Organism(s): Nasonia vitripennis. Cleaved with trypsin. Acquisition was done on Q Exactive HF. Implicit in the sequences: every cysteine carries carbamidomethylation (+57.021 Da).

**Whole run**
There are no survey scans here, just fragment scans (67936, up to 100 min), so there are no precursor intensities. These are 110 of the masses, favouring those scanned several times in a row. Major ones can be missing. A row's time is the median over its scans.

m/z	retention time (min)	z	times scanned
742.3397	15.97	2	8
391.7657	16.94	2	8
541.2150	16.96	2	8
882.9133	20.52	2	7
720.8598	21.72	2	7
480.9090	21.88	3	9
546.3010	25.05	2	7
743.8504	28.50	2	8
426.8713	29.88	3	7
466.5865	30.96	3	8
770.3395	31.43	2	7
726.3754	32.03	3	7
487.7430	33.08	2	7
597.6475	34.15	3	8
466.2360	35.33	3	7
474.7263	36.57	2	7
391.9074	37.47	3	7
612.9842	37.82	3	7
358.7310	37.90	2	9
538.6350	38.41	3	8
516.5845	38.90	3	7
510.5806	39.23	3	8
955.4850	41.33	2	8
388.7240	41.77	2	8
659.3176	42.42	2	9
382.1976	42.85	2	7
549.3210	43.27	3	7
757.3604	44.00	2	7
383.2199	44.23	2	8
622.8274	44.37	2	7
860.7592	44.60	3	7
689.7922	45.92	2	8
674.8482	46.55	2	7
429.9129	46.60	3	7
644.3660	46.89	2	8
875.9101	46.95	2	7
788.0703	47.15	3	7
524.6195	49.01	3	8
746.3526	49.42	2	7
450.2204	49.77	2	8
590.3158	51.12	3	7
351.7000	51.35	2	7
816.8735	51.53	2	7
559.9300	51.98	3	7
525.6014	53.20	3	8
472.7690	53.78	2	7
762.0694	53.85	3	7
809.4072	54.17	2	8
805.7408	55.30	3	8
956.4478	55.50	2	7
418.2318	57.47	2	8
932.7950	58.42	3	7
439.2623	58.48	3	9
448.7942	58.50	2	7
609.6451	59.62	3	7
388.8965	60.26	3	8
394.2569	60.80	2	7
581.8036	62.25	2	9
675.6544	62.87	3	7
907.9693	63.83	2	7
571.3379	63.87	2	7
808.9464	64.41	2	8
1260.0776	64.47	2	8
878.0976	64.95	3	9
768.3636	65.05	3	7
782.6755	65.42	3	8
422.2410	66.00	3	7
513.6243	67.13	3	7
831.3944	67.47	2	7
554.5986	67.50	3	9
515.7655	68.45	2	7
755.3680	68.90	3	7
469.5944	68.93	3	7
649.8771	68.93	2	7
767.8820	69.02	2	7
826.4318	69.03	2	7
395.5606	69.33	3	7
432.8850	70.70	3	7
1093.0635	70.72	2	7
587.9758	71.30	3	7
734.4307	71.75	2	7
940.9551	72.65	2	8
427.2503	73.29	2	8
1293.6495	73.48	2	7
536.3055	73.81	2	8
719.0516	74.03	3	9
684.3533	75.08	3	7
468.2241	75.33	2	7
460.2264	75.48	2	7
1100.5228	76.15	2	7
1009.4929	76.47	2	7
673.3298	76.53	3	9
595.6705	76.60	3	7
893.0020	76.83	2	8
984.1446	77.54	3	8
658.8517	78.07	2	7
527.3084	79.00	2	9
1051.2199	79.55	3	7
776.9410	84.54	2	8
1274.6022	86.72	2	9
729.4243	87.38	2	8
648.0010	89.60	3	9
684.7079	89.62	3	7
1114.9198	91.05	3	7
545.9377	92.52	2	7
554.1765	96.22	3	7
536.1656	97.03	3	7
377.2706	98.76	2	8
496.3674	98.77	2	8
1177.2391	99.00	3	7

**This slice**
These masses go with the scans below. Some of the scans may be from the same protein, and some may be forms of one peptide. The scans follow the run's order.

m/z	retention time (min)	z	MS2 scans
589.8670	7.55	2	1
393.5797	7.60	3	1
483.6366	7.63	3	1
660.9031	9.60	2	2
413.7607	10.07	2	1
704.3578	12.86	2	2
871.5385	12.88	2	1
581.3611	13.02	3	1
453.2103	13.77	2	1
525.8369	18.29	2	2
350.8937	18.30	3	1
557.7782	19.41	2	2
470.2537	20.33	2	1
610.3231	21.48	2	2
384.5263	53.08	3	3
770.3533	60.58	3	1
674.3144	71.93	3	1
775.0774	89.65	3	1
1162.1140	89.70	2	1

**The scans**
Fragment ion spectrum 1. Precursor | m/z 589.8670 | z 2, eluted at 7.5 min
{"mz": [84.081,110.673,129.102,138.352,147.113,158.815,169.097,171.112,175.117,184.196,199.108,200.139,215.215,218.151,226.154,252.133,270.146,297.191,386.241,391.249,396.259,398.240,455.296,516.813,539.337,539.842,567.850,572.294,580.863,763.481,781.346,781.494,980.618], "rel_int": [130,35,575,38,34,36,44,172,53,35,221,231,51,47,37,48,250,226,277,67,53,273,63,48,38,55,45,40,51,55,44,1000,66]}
Putative peptide: TPAKPVAKPAAK [0.99]
Protein: Uncharacterized protein (100117990, A0A7M7HCH8)
Peak identities: imm. K-NH3 (84.081); y1-H2O (129.102); y1 (147.113); internal PA (169.097); a2 (171.112); b2 (199.108); y2-H2O (200.139); y2 (218.151); internal KP (226.154); b3-H2O (252.133); b3 (270.146); internal PAK (297.191); y4 (386.241); y8^2 (391.249); internal AKPV (396.259); b4 (398.240); y9^2 (455.296); b11^2 (516.813); y11^2 (539.337); parent-H2O^2 (580.863); y8 (781.494); y10 (980.618)

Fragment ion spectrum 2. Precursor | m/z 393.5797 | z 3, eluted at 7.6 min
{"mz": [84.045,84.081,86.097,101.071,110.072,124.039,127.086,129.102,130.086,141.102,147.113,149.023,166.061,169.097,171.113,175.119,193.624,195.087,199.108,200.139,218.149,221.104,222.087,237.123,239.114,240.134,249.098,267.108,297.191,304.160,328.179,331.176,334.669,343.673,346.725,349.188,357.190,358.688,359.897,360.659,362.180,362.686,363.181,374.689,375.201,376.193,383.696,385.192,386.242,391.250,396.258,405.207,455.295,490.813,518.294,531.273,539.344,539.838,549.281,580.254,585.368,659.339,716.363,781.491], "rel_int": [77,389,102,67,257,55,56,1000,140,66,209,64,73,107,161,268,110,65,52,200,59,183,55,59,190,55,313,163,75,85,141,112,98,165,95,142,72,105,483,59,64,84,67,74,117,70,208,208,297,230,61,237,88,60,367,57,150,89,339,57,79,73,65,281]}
Same neutral mass as scan 1, in a different charge state and at about the same time. Shared peaks include that scan's b2, y1, y2, y4, y8, y8^2, y9^2 and y11^2.
Putative peptide: TPAKPVAKPAAK [0.99]
Protein: Uncharacterized protein (100117990, A0A7M7HCH8)
Peak identities: imm. K-NH3 (84.081); y1-H2O (129.102); y1-NH3 (130.086); y1 (147.113); a2 (171.113); y4^2 (193.624); b2 (199.108); y2-H2O (200.139); y2 (218.149); y11^3 (359.897); y4 (386.242); y8^2 (391.250); y9^2 (455.295); y10^2 (490.813); y11^2 (539.344); y6 (585.368); y8 (781.491)

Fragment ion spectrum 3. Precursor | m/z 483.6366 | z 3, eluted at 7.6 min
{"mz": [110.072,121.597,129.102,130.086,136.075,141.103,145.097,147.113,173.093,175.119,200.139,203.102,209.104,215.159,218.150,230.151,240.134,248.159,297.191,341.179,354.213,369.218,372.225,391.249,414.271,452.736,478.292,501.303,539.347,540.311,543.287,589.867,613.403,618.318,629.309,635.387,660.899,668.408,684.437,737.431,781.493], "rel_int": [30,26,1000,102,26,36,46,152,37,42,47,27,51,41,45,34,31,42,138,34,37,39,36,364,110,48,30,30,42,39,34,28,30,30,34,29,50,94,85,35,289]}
Putative peptide: KAATPAKPAAKPVAK [0.99]
Protein: Uncharacterized protein (100117990, A0A7M7HCH8)
Peak identities: y1-H2O (129.102); y1-NH3 (130.086); internal AT-CO (145.097); y1 (147.113); internal AT (173.093); b2 (200.139); y2 (218.150); internal PAA (240.134); internal PAK (297.191); internal AATP (341.179); b4-H2O (354.213); b4 (372.225); y8^2 (391.249); y4 (414.271); y11^2 (539.347); b6 (540.311); y12^2 (589.867); y6 (613.403); y14^2 (660.899); b7 (668.408); y7 (684.437); y8 (781.493)

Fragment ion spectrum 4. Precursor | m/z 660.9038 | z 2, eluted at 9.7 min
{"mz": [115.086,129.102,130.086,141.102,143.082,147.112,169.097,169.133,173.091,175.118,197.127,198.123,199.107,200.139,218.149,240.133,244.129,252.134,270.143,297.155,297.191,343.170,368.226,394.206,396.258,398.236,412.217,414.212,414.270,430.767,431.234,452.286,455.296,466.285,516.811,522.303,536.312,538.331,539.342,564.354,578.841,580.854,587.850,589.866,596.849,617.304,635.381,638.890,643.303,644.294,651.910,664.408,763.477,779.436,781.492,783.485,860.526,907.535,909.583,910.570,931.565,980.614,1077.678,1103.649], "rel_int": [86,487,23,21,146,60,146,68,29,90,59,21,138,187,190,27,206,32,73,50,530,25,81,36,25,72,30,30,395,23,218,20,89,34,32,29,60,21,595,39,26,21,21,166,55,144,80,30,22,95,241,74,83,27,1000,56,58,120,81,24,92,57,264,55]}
Relative to scan 3, the neutral mass is about 128.09 Da lighter. Shared peaks include scan 3's y1, y2, y4, y8, y11^2 and y12^2. Shifted by that mass: scan 3's b4 to 244.129 (b3 here), b6 to 412.217 (b5 here).
Putative peptide: AATPAKPAAKPVAK [0.99]
Protein: Uncharacterized protein (100117990, A0A7M7HCH8)
Peak identities: a2 (115.086); y1-H2O (129.102); y1-NH3 (130.086); internal PA-CO (141.102); b2 (143.082); y1 (147.112); internal PA (169.097); internal PV-CO (169.133); internal AT (173.091); internal PV (197.127); internal TP (199.107); y2-H2O (200.139); y2 (218.149); internal PAA (240.133); b3 (244.129); internal ATP-H2O (252.134); internal ATP (270.143); internal PAK (297.191); internal AKPA (368.226); b5-H2O (394.206); y4-H2O (396.258); internal TPAK (398.236); b5 (412.217); y4 (414.270); y9^2 (455.296); b6-H2O (522.303); y11^2 (539.342); b13-H2O^2 (578.841); y12-H2O^2 (580.854); b13^2 (587.850); y12^2 (589.866); b9 (779.436); y8 (781.492); b10 (907.535); y9 (909.583); y10 (980.614); y11 (1077.678); b12 (1103.649)

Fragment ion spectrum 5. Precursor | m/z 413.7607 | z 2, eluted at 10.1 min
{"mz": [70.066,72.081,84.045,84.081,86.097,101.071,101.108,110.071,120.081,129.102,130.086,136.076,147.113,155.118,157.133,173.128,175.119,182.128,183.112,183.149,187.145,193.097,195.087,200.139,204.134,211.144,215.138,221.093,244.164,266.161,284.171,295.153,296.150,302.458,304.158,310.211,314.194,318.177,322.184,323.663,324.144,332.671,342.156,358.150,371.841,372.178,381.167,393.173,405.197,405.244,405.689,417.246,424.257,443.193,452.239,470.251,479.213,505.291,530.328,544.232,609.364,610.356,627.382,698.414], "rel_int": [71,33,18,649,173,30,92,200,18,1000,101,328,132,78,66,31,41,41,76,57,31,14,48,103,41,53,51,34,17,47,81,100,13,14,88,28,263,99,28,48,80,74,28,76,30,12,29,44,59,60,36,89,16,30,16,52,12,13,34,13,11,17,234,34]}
Putative peptide: KAPLVNGK [0.99]
Protein: Uncharacterized protein (100117990, A0A7M7HCH8)
Peak identities: imm. P (70.066); imm. V (72.081); imm. K-NH3 (84.081); imm. L/I (86.097); a1 (101.108); y1-H2O (129.102); y1-NH3 (130.086); y1 (147.113); b2-H2O (182.128); b2-NH3 (183.112); b2 (200.139); y2 (204.134); internal PLV (310.211); y6^2 (314.194); y3 (318.177); parent-NH3^2 (405.244); y4 (417.246); internal PLVN (424.257); y5 (530.328); y6-NH3 (610.356); y6 (627.382); y7 (698.414)

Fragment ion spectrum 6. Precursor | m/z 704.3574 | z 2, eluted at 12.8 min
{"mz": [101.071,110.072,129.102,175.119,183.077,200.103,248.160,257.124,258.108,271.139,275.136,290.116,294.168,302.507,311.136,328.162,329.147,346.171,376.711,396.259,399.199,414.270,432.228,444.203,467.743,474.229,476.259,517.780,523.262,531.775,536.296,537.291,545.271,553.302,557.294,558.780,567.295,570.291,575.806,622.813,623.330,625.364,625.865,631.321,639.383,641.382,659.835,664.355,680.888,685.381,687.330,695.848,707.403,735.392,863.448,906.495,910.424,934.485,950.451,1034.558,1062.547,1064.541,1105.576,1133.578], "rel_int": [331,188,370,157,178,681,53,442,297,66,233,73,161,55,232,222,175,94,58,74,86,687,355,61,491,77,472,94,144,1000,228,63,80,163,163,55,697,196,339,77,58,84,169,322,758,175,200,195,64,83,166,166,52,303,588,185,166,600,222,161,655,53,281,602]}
Putative peptide: HRIEQAQAQAQGA [0.99]
Protein: NADH dehydrogenase [ubiquinone] 1 beta subcomplex subunit 7 (100114721, A0A7M6W5R8)
Peak identities: imm. Q (101.071); imm. H (110.072); internal QA (200.103); y3-H2O (257.124); y3-NH3 (258.108); internal AQA (271.139); y3 (275.136); b2 (294.168); y4-H2O (328.162); y4-NH3 (329.147); y4 (346.171); internal QAQA (399.199); b7^2 (432.228); b8^2 (467.743); y5 (474.229); b9-NH3^2 (523.262); b9^2 (531.775); b4 (536.296); y6 (545.271); b10-NH3^2 (558.780); b10^2 (567.295); b11-NH3^2 (622.813); b11^2 (631.321); b12^2 (659.835); b5 (664.355); parent-NH3^2 (695.848); b6 (735.392); b7 (863.448); a8 (906.495); b8 (934.485); b9 (1062.547); b10 (1133.578)

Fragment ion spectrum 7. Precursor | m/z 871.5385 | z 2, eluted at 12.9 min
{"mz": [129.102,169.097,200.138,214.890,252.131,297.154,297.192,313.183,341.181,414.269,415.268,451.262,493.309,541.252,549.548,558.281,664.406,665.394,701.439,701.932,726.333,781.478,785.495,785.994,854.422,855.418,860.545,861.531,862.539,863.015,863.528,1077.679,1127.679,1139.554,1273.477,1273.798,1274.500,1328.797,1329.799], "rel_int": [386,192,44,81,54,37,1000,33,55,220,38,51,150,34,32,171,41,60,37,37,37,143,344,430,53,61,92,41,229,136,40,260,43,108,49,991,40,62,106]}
Putative peptide: ATPAKPVPAKPAAKPVAK [0.90]
Protein: Uncharacterized protein (100117990, A0A7M7HCH8)
Peak identities: y1-H2O (129.102); internal PA (169.097); y2-H2O (200.138); b3-H2O (252.131); internal PAK (297.192); a4 (313.183); b4 (341.181); y4 (414.269); b5-H2O (451.262); internal PAKPV (493.309); b7 (665.394); y14^2 (701.439); y8 (781.478); y16^2 (785.495); y16^2 iso1 (785.994); parent-H2O^2 (862.539); parent-NH3^2 (863.015); y11 (1077.679); y13 (1273.798); b14 (1328.797)

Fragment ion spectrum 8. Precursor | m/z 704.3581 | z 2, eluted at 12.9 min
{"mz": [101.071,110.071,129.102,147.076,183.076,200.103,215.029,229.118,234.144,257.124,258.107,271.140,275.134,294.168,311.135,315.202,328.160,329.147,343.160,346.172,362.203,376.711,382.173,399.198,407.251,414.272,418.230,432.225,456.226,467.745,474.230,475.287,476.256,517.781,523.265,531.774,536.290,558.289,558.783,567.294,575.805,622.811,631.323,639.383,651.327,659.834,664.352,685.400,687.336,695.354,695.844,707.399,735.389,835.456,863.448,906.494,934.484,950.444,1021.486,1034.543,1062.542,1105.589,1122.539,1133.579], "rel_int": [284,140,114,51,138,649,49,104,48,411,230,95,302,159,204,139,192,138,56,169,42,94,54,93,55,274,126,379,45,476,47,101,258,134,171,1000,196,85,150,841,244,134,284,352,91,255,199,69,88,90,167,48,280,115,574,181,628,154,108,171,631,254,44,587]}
The same precursor as scan 6 and at about the same time. Recurring here: scan 6's b9^2, b10, b10^2, b11^2, b12^2, y3, y4 and y5.
Putative peptide: HRIEQAQAQAQGA [0.99]
Protein: NADH dehydrogenase [ubiquinone] 1 beta subcomplex subunit 7 (100114721, A0A7M6W5R8)
Peak identities: imm. Q (101.071); imm. H (110.071); y2 (147.076); internal QA (200.103); y3-H2O (257.124); y3-NH3 (258.107); internal AQA (271.140); y3 (275.134); b2 (294.168); y4-H2O (328.160); y4-NH3 (329.147); y4 (346.172); internal QAQA (399.198); b3 (407.251); b7^2 (432.225); b8^2 (467.745); y5 (474.230); b9-NH3^2 (523.265); b9^2 (531.774); b4 (536.290); b10-H2O^2 (558.289); b10-NH3^2 (558.783); b10^2 (567.294); b11-NH3^2 (622.811); b11^2 (631.323); b12^2 (659.834); b5 (664.352); parent-H2O^2 (695.354); parent-NH3^2 (695.844); a6 (707.399); b6 (735.389); a7 (835.456); b7 (863.448); a8 (906.494); b8 (934.484); a9 (1034.543); b9 (1062.542); a10 (1105.589); b10 (1133.579)

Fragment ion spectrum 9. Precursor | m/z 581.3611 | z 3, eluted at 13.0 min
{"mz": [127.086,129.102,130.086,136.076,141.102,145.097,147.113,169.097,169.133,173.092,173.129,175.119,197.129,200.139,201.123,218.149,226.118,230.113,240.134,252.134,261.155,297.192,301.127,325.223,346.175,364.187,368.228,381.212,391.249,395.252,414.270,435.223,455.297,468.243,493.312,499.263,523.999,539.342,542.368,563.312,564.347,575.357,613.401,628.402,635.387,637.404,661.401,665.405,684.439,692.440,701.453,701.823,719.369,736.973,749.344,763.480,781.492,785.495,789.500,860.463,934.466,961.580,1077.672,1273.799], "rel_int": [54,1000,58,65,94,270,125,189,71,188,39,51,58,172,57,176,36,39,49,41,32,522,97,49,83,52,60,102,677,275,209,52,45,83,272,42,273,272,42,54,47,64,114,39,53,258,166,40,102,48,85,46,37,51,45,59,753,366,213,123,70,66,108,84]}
The same neutral mass as scan 7, in a different charge state and at about the same time. The peaks in common include scan 7's y4, y8, y11, y13, y14^2 and y16^2.
Putative peptide: ATPAKPVPAKPAAKPVAK [0.99]
Protein: Uncharacterized protein (100117990, A0A7M7HCH8)
Peak identities: y1-H2O (129.102); y1-NH3 (130.086); internal PA-CO (141.102); a2 (145.097); y1 (147.113); internal PA (169.097); internal PV-CO (169.133); b2 (173.092); internal PV (197.129); y2-H2O (200.139); y2-NH3 (201.123); y2 (218.149); internal PAA (240.134); b3-H2O (252.134); internal PAK (297.192); internal KPV (325.223); internal AKPA (368.228); y8^2 (391.249); y4 (414.270); y9^2 (455.297); internal PAKPV (493.312); y16^3 (523.999); y11^2 (539.342); y5 (542.368); internal PAAKPV (564.347); parent-H2O^3 (575.357); y6 (613.401); y13^2 (637.404); y7 (684.439); y14^2 (701.453); y15^2 (736.973); y8 (781.492); y16^2 (785.495); b10 (961.580); y11 (1077.672); y13 (1273.799)

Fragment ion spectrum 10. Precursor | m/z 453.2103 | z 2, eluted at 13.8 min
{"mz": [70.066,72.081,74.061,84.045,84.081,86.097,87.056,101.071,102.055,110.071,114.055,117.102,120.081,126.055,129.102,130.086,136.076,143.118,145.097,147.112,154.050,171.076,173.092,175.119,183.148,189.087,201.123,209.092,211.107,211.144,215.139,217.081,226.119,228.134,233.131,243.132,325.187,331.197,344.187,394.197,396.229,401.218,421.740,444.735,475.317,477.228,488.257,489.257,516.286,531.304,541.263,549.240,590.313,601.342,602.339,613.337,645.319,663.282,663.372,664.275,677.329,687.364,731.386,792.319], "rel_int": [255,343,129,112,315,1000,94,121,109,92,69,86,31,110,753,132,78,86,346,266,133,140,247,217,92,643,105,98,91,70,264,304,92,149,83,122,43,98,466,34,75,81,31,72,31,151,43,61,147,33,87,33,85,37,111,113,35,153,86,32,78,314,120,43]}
Putative peptide: IENNMER [0.98]
Protein: ATP-dependent Clp protease proteolytic subunit (100114615, A0A7M7M2C0)
Peak identities: imm. E-H2O (84.045); imm. L/I (86.097); imm. N (87.056); imm. E (102.055); y1 (175.119); a2 (215.139); b2 (243.132); y4 (549.240); y5 (663.282); y6 (792.319)

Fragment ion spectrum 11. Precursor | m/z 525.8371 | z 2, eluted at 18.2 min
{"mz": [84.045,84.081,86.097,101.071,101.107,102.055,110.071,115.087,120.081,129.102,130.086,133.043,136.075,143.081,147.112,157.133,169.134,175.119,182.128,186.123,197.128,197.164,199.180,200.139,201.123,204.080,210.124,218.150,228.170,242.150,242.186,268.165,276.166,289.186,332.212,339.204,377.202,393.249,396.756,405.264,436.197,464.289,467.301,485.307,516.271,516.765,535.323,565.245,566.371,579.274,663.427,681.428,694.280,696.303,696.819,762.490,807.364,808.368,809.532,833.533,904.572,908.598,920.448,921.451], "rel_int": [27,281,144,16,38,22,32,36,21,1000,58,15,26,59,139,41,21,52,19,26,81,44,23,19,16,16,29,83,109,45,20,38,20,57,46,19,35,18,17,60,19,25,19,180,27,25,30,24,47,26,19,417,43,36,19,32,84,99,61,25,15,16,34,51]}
Putative peptide: AAVKPVPVAAK [0.99]
Protein: Uncharacterized protein (100117990, A0A7M7HCH8)
Peak identities: imm. K-NH3 (84.081); imm. K (101.107); a2 (115.087); y1-H2O (129.102); y1-NH3 (130.086); b2 (143.081); y1 (147.112); y2-H2O (200.139); y2-NH3 (201.123); y2 (218.150); b3 (242.150); internal PVA (268.165); y3 (289.186); b7^2 (332.212); internal PVAA (339.204); internal PVPV (393.249); y8-NH3^2 (396.756); y8^2 (405.264); internal PVPVA (464.289); b5 (467.301); y5 (485.307); internal PVPVAA (535.323); b6 (566.371); b7 (663.427); y7 (681.428); b8 (762.490); y8 (809.532); b9 (833.533); b10 (904.572); y9 (908.598)
Probably mixed in: KLLEETCR/2 at m/z 524.78, with y1 (175.119); b2 (242.186); y3 (436.197); y5 (694.280); y6 (807.364); y7 (920.448)

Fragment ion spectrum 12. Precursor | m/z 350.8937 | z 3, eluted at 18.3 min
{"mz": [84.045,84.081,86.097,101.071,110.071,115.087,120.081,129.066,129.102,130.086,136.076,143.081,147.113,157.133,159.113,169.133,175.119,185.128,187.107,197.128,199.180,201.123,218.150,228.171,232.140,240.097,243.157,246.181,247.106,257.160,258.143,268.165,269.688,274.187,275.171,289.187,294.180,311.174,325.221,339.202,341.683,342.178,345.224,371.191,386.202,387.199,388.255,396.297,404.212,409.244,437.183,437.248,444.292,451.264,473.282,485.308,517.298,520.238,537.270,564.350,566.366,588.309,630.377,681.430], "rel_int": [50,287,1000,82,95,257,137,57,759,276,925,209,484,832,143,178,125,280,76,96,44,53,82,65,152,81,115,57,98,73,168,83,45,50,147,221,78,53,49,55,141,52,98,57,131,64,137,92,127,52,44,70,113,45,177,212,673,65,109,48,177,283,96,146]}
Same neutral mass as scan 11, in a different charge state and at about the same time. Shared peaks include scan 11's b2, b6, y1, y2, y3, y5 and y7.
Putative peptide: AAVKPVPVAAK [0.99]
Protein: Uncharacterized protein (100117990, A0A7M7HCH8)
Peak identities: imm. K-NH3 (84.081); a2 (115.087); y1-H2O (129.102); y1-NH3 (130.086); b2 (143.081); y1 (147.113); y2-NH3 (201.123); y2 (218.150); y5^2 (243.157); internal PVA (268.165); b6-NH3^2 (275.171); y3 (289.187); internal PVP (294.180); internal VKP (325.221); internal PVAA (339.202); y4 (388.255); y5 (485.308); b6 (566.366); y7 (681.430)

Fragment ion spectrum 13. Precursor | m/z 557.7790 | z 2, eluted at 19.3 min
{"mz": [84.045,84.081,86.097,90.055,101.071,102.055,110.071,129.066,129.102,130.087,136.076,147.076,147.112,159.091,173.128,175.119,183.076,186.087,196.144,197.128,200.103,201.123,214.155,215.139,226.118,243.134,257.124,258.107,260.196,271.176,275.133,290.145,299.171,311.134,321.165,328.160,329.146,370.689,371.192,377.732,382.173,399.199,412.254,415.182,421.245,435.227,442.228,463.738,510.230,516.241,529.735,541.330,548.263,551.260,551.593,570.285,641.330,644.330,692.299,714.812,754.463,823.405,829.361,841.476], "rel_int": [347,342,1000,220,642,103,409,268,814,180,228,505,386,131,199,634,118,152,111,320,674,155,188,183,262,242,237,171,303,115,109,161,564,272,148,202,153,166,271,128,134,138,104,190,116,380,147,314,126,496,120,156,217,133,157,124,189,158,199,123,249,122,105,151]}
Relative to scan 6, this peptide measures about 293.16 Da lighter. Shared peaks include that scan's y3. Moved by the same mass: scan 6's b4 to 243.134 (b2 here), b5 to 371.192 (b3 here), b6 to 442.228 (b4 here), b7 to 570.285 (b5 here), b8 to 641.330 (b6 here).
Putative peptide: IEQAQAQAQGA [0.99]
Protein: NADH dehydrogenase [ubiquinone] 1 beta subcomplex subunit 7 (100114721, A0A7M6W5R8)
Peak identities: imm. E-H2O (84.045); imm. L/I (86.097); y1 (90.055); imm. Q (101.071); imm. E (102.055); y2-H2O (129.066); y2 (147.076); a2 (215.139); b2 (243.134); y3-H2O (257.124); y3-NH3 (258.107); y3 (275.133); y4-H2O (328.160); y4-NH3 (329.146); b3 (371.192); internal QAQA (399.199); b4 (442.228); b5 (570.285); b6 (641.330); b8-NH3 (823.405)

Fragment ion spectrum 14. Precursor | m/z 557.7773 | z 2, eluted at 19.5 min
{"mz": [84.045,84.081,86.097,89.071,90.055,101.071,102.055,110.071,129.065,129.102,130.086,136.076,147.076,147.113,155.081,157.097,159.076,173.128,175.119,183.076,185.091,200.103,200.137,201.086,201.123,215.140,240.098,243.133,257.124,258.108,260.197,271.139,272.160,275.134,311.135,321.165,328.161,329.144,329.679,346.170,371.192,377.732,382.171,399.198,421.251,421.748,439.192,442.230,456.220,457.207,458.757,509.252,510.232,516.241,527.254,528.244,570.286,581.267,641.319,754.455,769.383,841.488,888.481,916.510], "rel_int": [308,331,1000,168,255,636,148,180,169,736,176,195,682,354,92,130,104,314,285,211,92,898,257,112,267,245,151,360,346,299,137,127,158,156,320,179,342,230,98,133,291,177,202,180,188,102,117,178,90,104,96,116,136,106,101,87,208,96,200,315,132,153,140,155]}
The same precursor as scan 13 and at about the same time. Shared peaks include that scan's b2, b3, b4, b5, b6, y1, y2 and y3.
Putative peptide: IEQAQAQAQGA [0.99]
Protein: NADH dehydrogenase [ubiquinone] 1 beta subcomplex subunit 7 (100114721, A0A7M6W5R8)
Peak identities: imm. E-H2O (84.045); imm. L/I (86.097); y1 (90.055); imm. Q (101.071); imm. E (102.055); y2-H2O (129.065); y2 (147.076); a2 (215.140); b2 (243.133); y3-H2O (257.124); y3-NH3 (258.108); internal AQA (271.139); y3 (275.134); y4-H2O (328.161); y4-NH3 (329.144); y4 (346.170); b3 (371.192); internal QAQA (399.198); b4 (442.230); y5-NH3 (457.207); y6-NH3 (528.244); b5 (570.286); b6 (641.319); b7 (769.383)

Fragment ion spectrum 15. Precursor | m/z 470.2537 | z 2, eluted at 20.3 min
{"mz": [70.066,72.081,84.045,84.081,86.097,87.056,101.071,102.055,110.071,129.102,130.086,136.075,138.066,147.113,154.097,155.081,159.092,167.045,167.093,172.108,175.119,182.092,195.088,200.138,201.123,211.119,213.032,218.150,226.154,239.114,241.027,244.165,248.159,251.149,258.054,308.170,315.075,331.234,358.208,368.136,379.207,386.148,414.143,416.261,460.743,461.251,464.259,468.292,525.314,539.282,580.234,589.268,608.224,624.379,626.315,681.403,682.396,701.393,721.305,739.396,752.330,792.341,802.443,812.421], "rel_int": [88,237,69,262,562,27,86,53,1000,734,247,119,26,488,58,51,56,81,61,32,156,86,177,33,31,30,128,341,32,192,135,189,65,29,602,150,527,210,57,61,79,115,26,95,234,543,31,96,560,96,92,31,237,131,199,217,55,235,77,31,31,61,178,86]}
Putative peptide: HTGLDIQR [0.65]; QALSYQTK at M+1 [0.15]
Protein: ATP-dependent Clp protease proteolytic subunit (100114615, A0A7M7M2C0), if the peptide is right
Peak identities (top candidate): imm. Q-NH3 (84.045); imm. L/I (86.097); imm. Q (101.071); imm. H (110.071); y1 (175.119); a2 (211.119); b2 (239.114); y3 (416.261); parent-H2O^2 (461.251); y6 (701.393); y7 (802.443)

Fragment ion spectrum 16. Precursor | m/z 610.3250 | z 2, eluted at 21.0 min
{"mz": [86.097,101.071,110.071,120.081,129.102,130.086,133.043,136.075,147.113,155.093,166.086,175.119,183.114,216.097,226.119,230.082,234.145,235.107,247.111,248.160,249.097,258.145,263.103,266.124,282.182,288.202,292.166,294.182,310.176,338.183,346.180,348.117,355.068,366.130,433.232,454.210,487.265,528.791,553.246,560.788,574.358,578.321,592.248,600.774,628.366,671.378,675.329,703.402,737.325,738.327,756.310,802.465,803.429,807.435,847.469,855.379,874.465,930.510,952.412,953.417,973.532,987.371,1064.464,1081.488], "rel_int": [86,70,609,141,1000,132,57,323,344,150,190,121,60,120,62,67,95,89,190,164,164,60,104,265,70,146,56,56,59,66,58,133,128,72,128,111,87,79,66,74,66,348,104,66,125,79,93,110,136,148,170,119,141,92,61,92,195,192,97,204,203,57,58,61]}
Putative peptide: VM(ox)VAKEEELR [0.90]
Protein: NADH dehydrogenase [ubiquinone] 1 beta subcomplex subunit 7 (100114721, A0A7M6W5R8)
Peak identities: imm. L/I (86.097); y1 (175.119); b2-CH4SO (183.114); b2 (247.111); b3-CH4SO (282.182); y2 (288.202); b3 (346.180); y8^2 (487.265); y9-CH4SO^2 (528.791); y9^2 (560.788); parent-CH4SO^2 (578.321); y5 (675.329); y6 (803.429); y7 (874.465); y8 (973.532)

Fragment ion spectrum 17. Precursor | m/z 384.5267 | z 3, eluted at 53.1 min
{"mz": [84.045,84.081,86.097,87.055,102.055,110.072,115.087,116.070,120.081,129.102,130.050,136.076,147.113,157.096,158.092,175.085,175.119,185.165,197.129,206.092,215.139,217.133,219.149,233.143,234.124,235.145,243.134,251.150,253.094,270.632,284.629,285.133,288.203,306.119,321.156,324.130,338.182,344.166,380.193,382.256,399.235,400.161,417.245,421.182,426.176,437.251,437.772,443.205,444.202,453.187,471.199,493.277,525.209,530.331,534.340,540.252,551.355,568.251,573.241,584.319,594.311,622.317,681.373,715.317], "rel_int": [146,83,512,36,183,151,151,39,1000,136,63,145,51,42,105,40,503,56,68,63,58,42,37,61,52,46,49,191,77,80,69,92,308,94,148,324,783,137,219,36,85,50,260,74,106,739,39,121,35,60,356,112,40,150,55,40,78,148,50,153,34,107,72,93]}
Putative peptide: ADHFPFVYR [0.99]
Protein: NADH dehydrogenase [ubiquinone] 1 beta subcomplex subunit 7 (100114721, A0A7M6W5R8)
Peak identities: imm. H (110.072); imm. F (120.081); imm. Y (136.076); y1-NH3 (158.092); y1 (175.119); internal DH (253.094); b5^2 (284.629); internal HF (285.133); b3-H2O (306.119); y2-NH3 (321.156); b3 (324.130); y2 (338.182); internal DHF (400.161); y3 (437.251); a4 (443.205); b4-H2O (453.187); b4 (471.199); a5 (540.252); b5 (568.251); y4 (584.319); y5 (681.373); b6 (715.317)
Probably mixed in: LHELELELR/3 at m/z 384.55, with b2 (251.150); y2 (288.203); b3 (380.193); y3 (417.245); b4 (493.277); y4 (530.331); b5 (622.317)

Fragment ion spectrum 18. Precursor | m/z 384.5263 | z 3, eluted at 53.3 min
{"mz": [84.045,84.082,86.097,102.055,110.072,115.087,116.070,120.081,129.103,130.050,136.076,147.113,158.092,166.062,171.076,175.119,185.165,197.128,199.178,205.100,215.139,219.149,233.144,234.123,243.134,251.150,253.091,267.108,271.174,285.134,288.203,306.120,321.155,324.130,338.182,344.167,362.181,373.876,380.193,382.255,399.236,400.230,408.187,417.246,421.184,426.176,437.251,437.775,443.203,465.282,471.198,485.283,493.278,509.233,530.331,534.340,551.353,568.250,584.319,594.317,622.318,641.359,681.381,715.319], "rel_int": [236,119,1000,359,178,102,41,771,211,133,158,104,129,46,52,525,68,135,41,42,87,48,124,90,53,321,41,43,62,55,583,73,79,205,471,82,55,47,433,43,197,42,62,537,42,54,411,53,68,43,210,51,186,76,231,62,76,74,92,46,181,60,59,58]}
Same precursor as scan 17 and at about the same time. Shared peaks include that scan's b3, b4, b5, b6, y1, y2, y3 and y4.
Putative peptide: ADHFPFVYR [0.99]
Protein: NADH dehydrogenase [ubiquinone] 1 beta subcomplex subunit 7 (100114721, A0A7M6W5R8)
Peak identities: imm. H (110.072); imm. F (120.081); imm. Y (136.076); y1-NH3 (158.092); y1 (175.119); b3-H2O (306.120); y2-NH3 (321.155); b3 (324.130); y2 (338.182); y3 (437.251); a4 (443.203); b4 (471.198); b5 (568.250); y4 (584.319); b6 (715.319)
Probably mixed in: LHELELELR/3 at m/z 384.55, with b2 (251.150); y2 (288.203); b3 (380.193); y3 (417.246); b4 (493.278); y4 (530.331); b5 (622.318)

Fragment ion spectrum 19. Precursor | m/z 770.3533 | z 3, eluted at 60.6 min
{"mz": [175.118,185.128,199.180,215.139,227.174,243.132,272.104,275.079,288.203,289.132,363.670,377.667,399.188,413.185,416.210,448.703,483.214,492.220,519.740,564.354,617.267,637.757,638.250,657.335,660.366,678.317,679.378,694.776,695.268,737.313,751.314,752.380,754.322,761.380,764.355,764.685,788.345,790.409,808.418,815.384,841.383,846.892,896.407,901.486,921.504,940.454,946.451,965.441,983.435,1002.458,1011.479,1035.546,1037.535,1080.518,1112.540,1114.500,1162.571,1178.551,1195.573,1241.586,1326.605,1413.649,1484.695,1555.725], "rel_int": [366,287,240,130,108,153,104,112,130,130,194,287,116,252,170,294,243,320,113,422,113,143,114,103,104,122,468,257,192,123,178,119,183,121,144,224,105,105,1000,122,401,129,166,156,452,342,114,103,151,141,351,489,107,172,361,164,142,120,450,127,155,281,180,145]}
Putative peptide: CKEQAHAASMCNLEDYLLR [0.99]
Protein: NADH dehydrogenase [ubiquinone] 1 beta subcomplex subunit 7 (100114721, A0A7M6W5R8)
Peak identities: y1 (175.118); internal LL-CO (199.180); internal LE-CO (215.139); internal LL (227.174); internal LE (243.132); b2-NH3 (272.104); internal CN (275.079); y2 (288.203); b2 (289.132); b6^2 (377.667); b7^2 (413.185); b8^2 (448.703); b9-H2O^2 (483.214); b9^2 (492.220); y4 (564.354); b5 (617.267); b11^2 (637.757); y5 (679.378); b12^2 (694.776); b6-NH3 (737.313); b13^2 (751.314); b6 (754.322); parent-H2O^3 (764.355); parent-NH3^3 (764.685); y6-H2O (790.409); y6 (808.418); y14^2 (846.892); b8 (896.407); y7 (921.504); y16^2 (946.451); b9 (983.435); y17-NH3^2 (1002.458); y8 (1035.546); y9-NH3 (1178.551); y9 (1195.573); y10 (1326.605); y11 (1413.649); y12 (1484.695); y13 (1555.725)

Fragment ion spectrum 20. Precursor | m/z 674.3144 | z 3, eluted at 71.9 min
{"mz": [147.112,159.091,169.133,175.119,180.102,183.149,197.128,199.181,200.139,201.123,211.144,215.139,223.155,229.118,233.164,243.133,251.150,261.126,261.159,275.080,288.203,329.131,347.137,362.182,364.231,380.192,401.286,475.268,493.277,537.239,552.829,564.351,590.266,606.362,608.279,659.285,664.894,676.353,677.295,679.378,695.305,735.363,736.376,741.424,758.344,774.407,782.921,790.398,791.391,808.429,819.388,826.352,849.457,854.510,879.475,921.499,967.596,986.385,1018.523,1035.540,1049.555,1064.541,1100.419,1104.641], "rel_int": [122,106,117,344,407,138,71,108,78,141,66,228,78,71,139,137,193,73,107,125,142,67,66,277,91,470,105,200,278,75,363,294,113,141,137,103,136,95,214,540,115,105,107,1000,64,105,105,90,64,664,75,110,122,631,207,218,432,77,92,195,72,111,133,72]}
Compared with scan 19, this peptide measures about 288.12 Da lighter. Shared peaks include that scan's y1, y2, y4, y5, y6, y7 and y8. Shifted by that mass: that scan's b8 to 608.279 (b6 here), b9 to 695.305 (b7 here).
Putative peptide: EQAHAASMCNLEDYLLR [0.99]
Protein: NADH dehydrogenase [ubiquinone] 1 beta subcomplex subunit 7 (100114721, A0A7M6W5R8)
Peak identities: y1 (175.119); y2 (288.203); y3 (401.286); b5 (537.239); y4 (564.351); b6-H2O (590.266); b6 (608.279); b7-H2O (677.295); y5 (679.378); b7 (695.305); y6-H2O (790.398); y6-NH3 (791.391); y6 (808.429); b8 (826.352); y7 (921.499); b9 (986.385); y8-NH3 (1018.523); y8 (1035.540); b10 (1100.419)

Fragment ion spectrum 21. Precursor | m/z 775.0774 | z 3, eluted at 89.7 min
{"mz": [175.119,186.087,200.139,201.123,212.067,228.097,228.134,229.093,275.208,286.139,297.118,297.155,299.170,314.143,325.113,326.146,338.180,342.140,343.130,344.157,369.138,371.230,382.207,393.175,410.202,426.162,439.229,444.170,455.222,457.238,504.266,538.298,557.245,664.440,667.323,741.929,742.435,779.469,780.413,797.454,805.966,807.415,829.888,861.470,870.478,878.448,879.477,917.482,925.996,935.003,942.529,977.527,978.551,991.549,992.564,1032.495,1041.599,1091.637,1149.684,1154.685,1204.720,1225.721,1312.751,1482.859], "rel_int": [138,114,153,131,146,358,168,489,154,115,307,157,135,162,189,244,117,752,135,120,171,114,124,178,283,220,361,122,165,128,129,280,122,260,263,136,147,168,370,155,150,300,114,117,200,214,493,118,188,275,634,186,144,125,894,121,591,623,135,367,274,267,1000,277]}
Putative peptide: (ac)-ANNIEEQGISALVYDYLLKK [0.99]
Protein: Uncharacterized protein (100117990, A0A7M7HCH8)
Peak identities: internal QG (186.087); internal NI-CO (200.139); internal IS (201.123); b2 (228.097); internal NI (228.134); internal NN (229.093); y2 (275.208); internal QGI (299.170); a3 (314.143); b3-NH3 (325.113); b3 (342.140); internal SALV (371.230); internal EEQG (444.170); b4 (455.222); y5 (664.440); y13^2 (741.929); y13^2 iso1 (742.435); y6 (779.469); y14-NH3^2 (797.454); y14^2 (805.966); y15-H2O^2 (861.470); y15^2 (870.478); y16-H2O^2 (925.996); y16^2 (935.003); y7 (942.529); y17^2 (991.549); y8 (1041.599); y9 (1154.685); y10 (1225.721); y11 (1312.751); y13 (1482.859)
Probably mixed in: GTGGALVLVLYDEIK/2 at m/z 774.43, with b5 (344.157); b6 (457.238); y4 (504.266); y6 (780.413); y7 (879.477); y8 (992.564); y9 (1091.637); y10 (1204.720)

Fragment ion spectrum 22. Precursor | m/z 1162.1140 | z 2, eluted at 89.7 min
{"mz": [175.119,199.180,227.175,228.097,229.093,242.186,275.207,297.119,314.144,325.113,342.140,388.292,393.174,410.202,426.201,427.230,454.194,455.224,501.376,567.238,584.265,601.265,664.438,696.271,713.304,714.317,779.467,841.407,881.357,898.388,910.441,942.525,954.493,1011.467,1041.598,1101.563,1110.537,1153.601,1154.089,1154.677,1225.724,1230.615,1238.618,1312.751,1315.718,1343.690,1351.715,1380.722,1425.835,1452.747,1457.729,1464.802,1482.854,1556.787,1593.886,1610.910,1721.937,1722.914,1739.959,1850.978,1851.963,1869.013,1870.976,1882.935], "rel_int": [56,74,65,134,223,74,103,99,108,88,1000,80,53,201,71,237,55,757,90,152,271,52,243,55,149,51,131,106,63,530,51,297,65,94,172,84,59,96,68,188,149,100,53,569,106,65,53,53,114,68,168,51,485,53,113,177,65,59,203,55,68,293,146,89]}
Same neutral mass as scan 21, in a different charge state and at about the same time. Recurring here: scan 21's y5, y6, y7, y8, y9, y10, y11 and y13.
Putative peptide: (ac)-ANNIEEQGISALVYDYLLKK [0.99]
Protein: Uncharacterized protein (100117990, A0A7M7HCH8)
Peak identities: internal LL-CO (199.180); internal LL (227.175); b2 (228.097); internal NN (229.093); internal LK (242.186); y2 (275.207); a3 (314.144); b3-NH3 (325.113); b3 (342.140); y3 (388.292); a4 (427.230); b4 (455.224); y4 (501.376); b5-NH3 (567.238); b5 (584.265); y5 (664.438); b6 (713.304); y6 (779.467); b8-NH3 (881.357); b8 (898.388); y7 (942.525); b9 (1011.467); y8 (1041.598); parent-NH3^2 (1153.601); y9 (1154.677); y10 (1225.724); y11 (1312.751); y12 (1425.835); y13 (1482.854); y14-NH3 (1593.886); y14 (1610.910); y15-H2O (1721.937); y15-NH3 (1722.914); y15 (1739.959); y16-H2O (1850.978); y16-NH3 (1851.963); y16 (1869.013)

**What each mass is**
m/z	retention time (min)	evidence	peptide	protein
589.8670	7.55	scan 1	TPAKPVAKPAAK	Uncharacterized protein (A0A7M7HCH8)
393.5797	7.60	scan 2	TPAKPVAKPAAK	Uncharacterized protein (A0A7M7HCH8)
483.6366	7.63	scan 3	KAATPAKPAAKPVAK	Uncharacterized protein (A0A7M7HCH8)
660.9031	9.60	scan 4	AATPAKPAAKPVAK	Uncharacterized protein (A0A7M7HCH8)
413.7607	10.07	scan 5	KAPLVNGK	Uncharacterized protein (A0A7M7HCH8)
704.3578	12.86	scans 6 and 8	HRIEQAQAQAQGA	NADH dehydrogenase [ubiquinone] 1 beta subcomplex subunit 7 (A0A7M6W5R8)
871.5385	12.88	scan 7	ATPAKPVPAKPAAKPVAK	Uncharacterized protein (A0A7M7HCH8)
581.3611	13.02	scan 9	ATPAKPVPAKPAAKPVAK	Uncharacterized protein (A0A7M7HCH8)
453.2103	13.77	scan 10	IENNMER	ATP-dependent Clp protease proteolytic subunit (A0A7M7M2C0)
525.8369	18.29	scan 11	AAVKPVPVAAK	Uncharacterized protein (A0A7M7HCH8)
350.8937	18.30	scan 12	AAVKPVPVAAK	Uncharacterized protein (A0A7M7HCH8)
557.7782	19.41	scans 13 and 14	IEQAQAQAQGA	NADH dehydrogenase [ubiquinone] 1 beta subcomplex subunit 7 (A0A7M6W5R8)
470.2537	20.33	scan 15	HTGLDIQR (uncertain)	ATP-dependent Clp protease proteolytic subunit (A0A7M7M2C0), if the peptide is right
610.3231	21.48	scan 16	VM(ox)VAKEEELR	NADH dehydrogenase [ubiquinone] 1 beta subcomplex subunit 7 (A0A7M6W5R8)
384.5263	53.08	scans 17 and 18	ADHFPFVYR	NADH dehydrogenase [ubiquinone] 1 beta subcomplex subunit 7 (A0A7M6W5R8)
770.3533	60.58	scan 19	CKEQAHAASMCNLEDYLLR	NADH dehydrogenase [ubiquinone] 1 beta subcomplex subunit 7 (A0A7M6W5R8)
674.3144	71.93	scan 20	EQAHAASMCNLEDYLLR	NADH dehydrogenase [ubiquinone] 1 beta subcomplex subunit 7 (A0A7M6W5R8)
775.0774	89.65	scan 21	(ac)-ANNIEEQGISALVYDYLLKK	Uncharacterized protein (A0A7M7HCH8)
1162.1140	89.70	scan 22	(ac)-ANNIEEQGISALVYDYLLKK	Uncharacterized protein (A0A7M7HCH8)

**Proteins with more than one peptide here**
- Scans 1, 2, 3, 4, 5, 7, 9, 11, 12, 21 and 22: 7 peptides of Uncharacterized protein (100117990, A0A7M7HCH8). These scans cover residues 2-21, 84-91, 164-175, 233-243, 262-279 and 298-312 of its 684 residues.
- Scans 6, 8, 13, 14, 16, 17, 18, 19 and 20: 6 peptides of NADH dehydrogenase [ubiquinone] 1 beta subcomplex subunit 7 (100114721, A0A7M6W5R8). These scans cover residues 40-49, 73-100 and 115-127 of its 127 residues.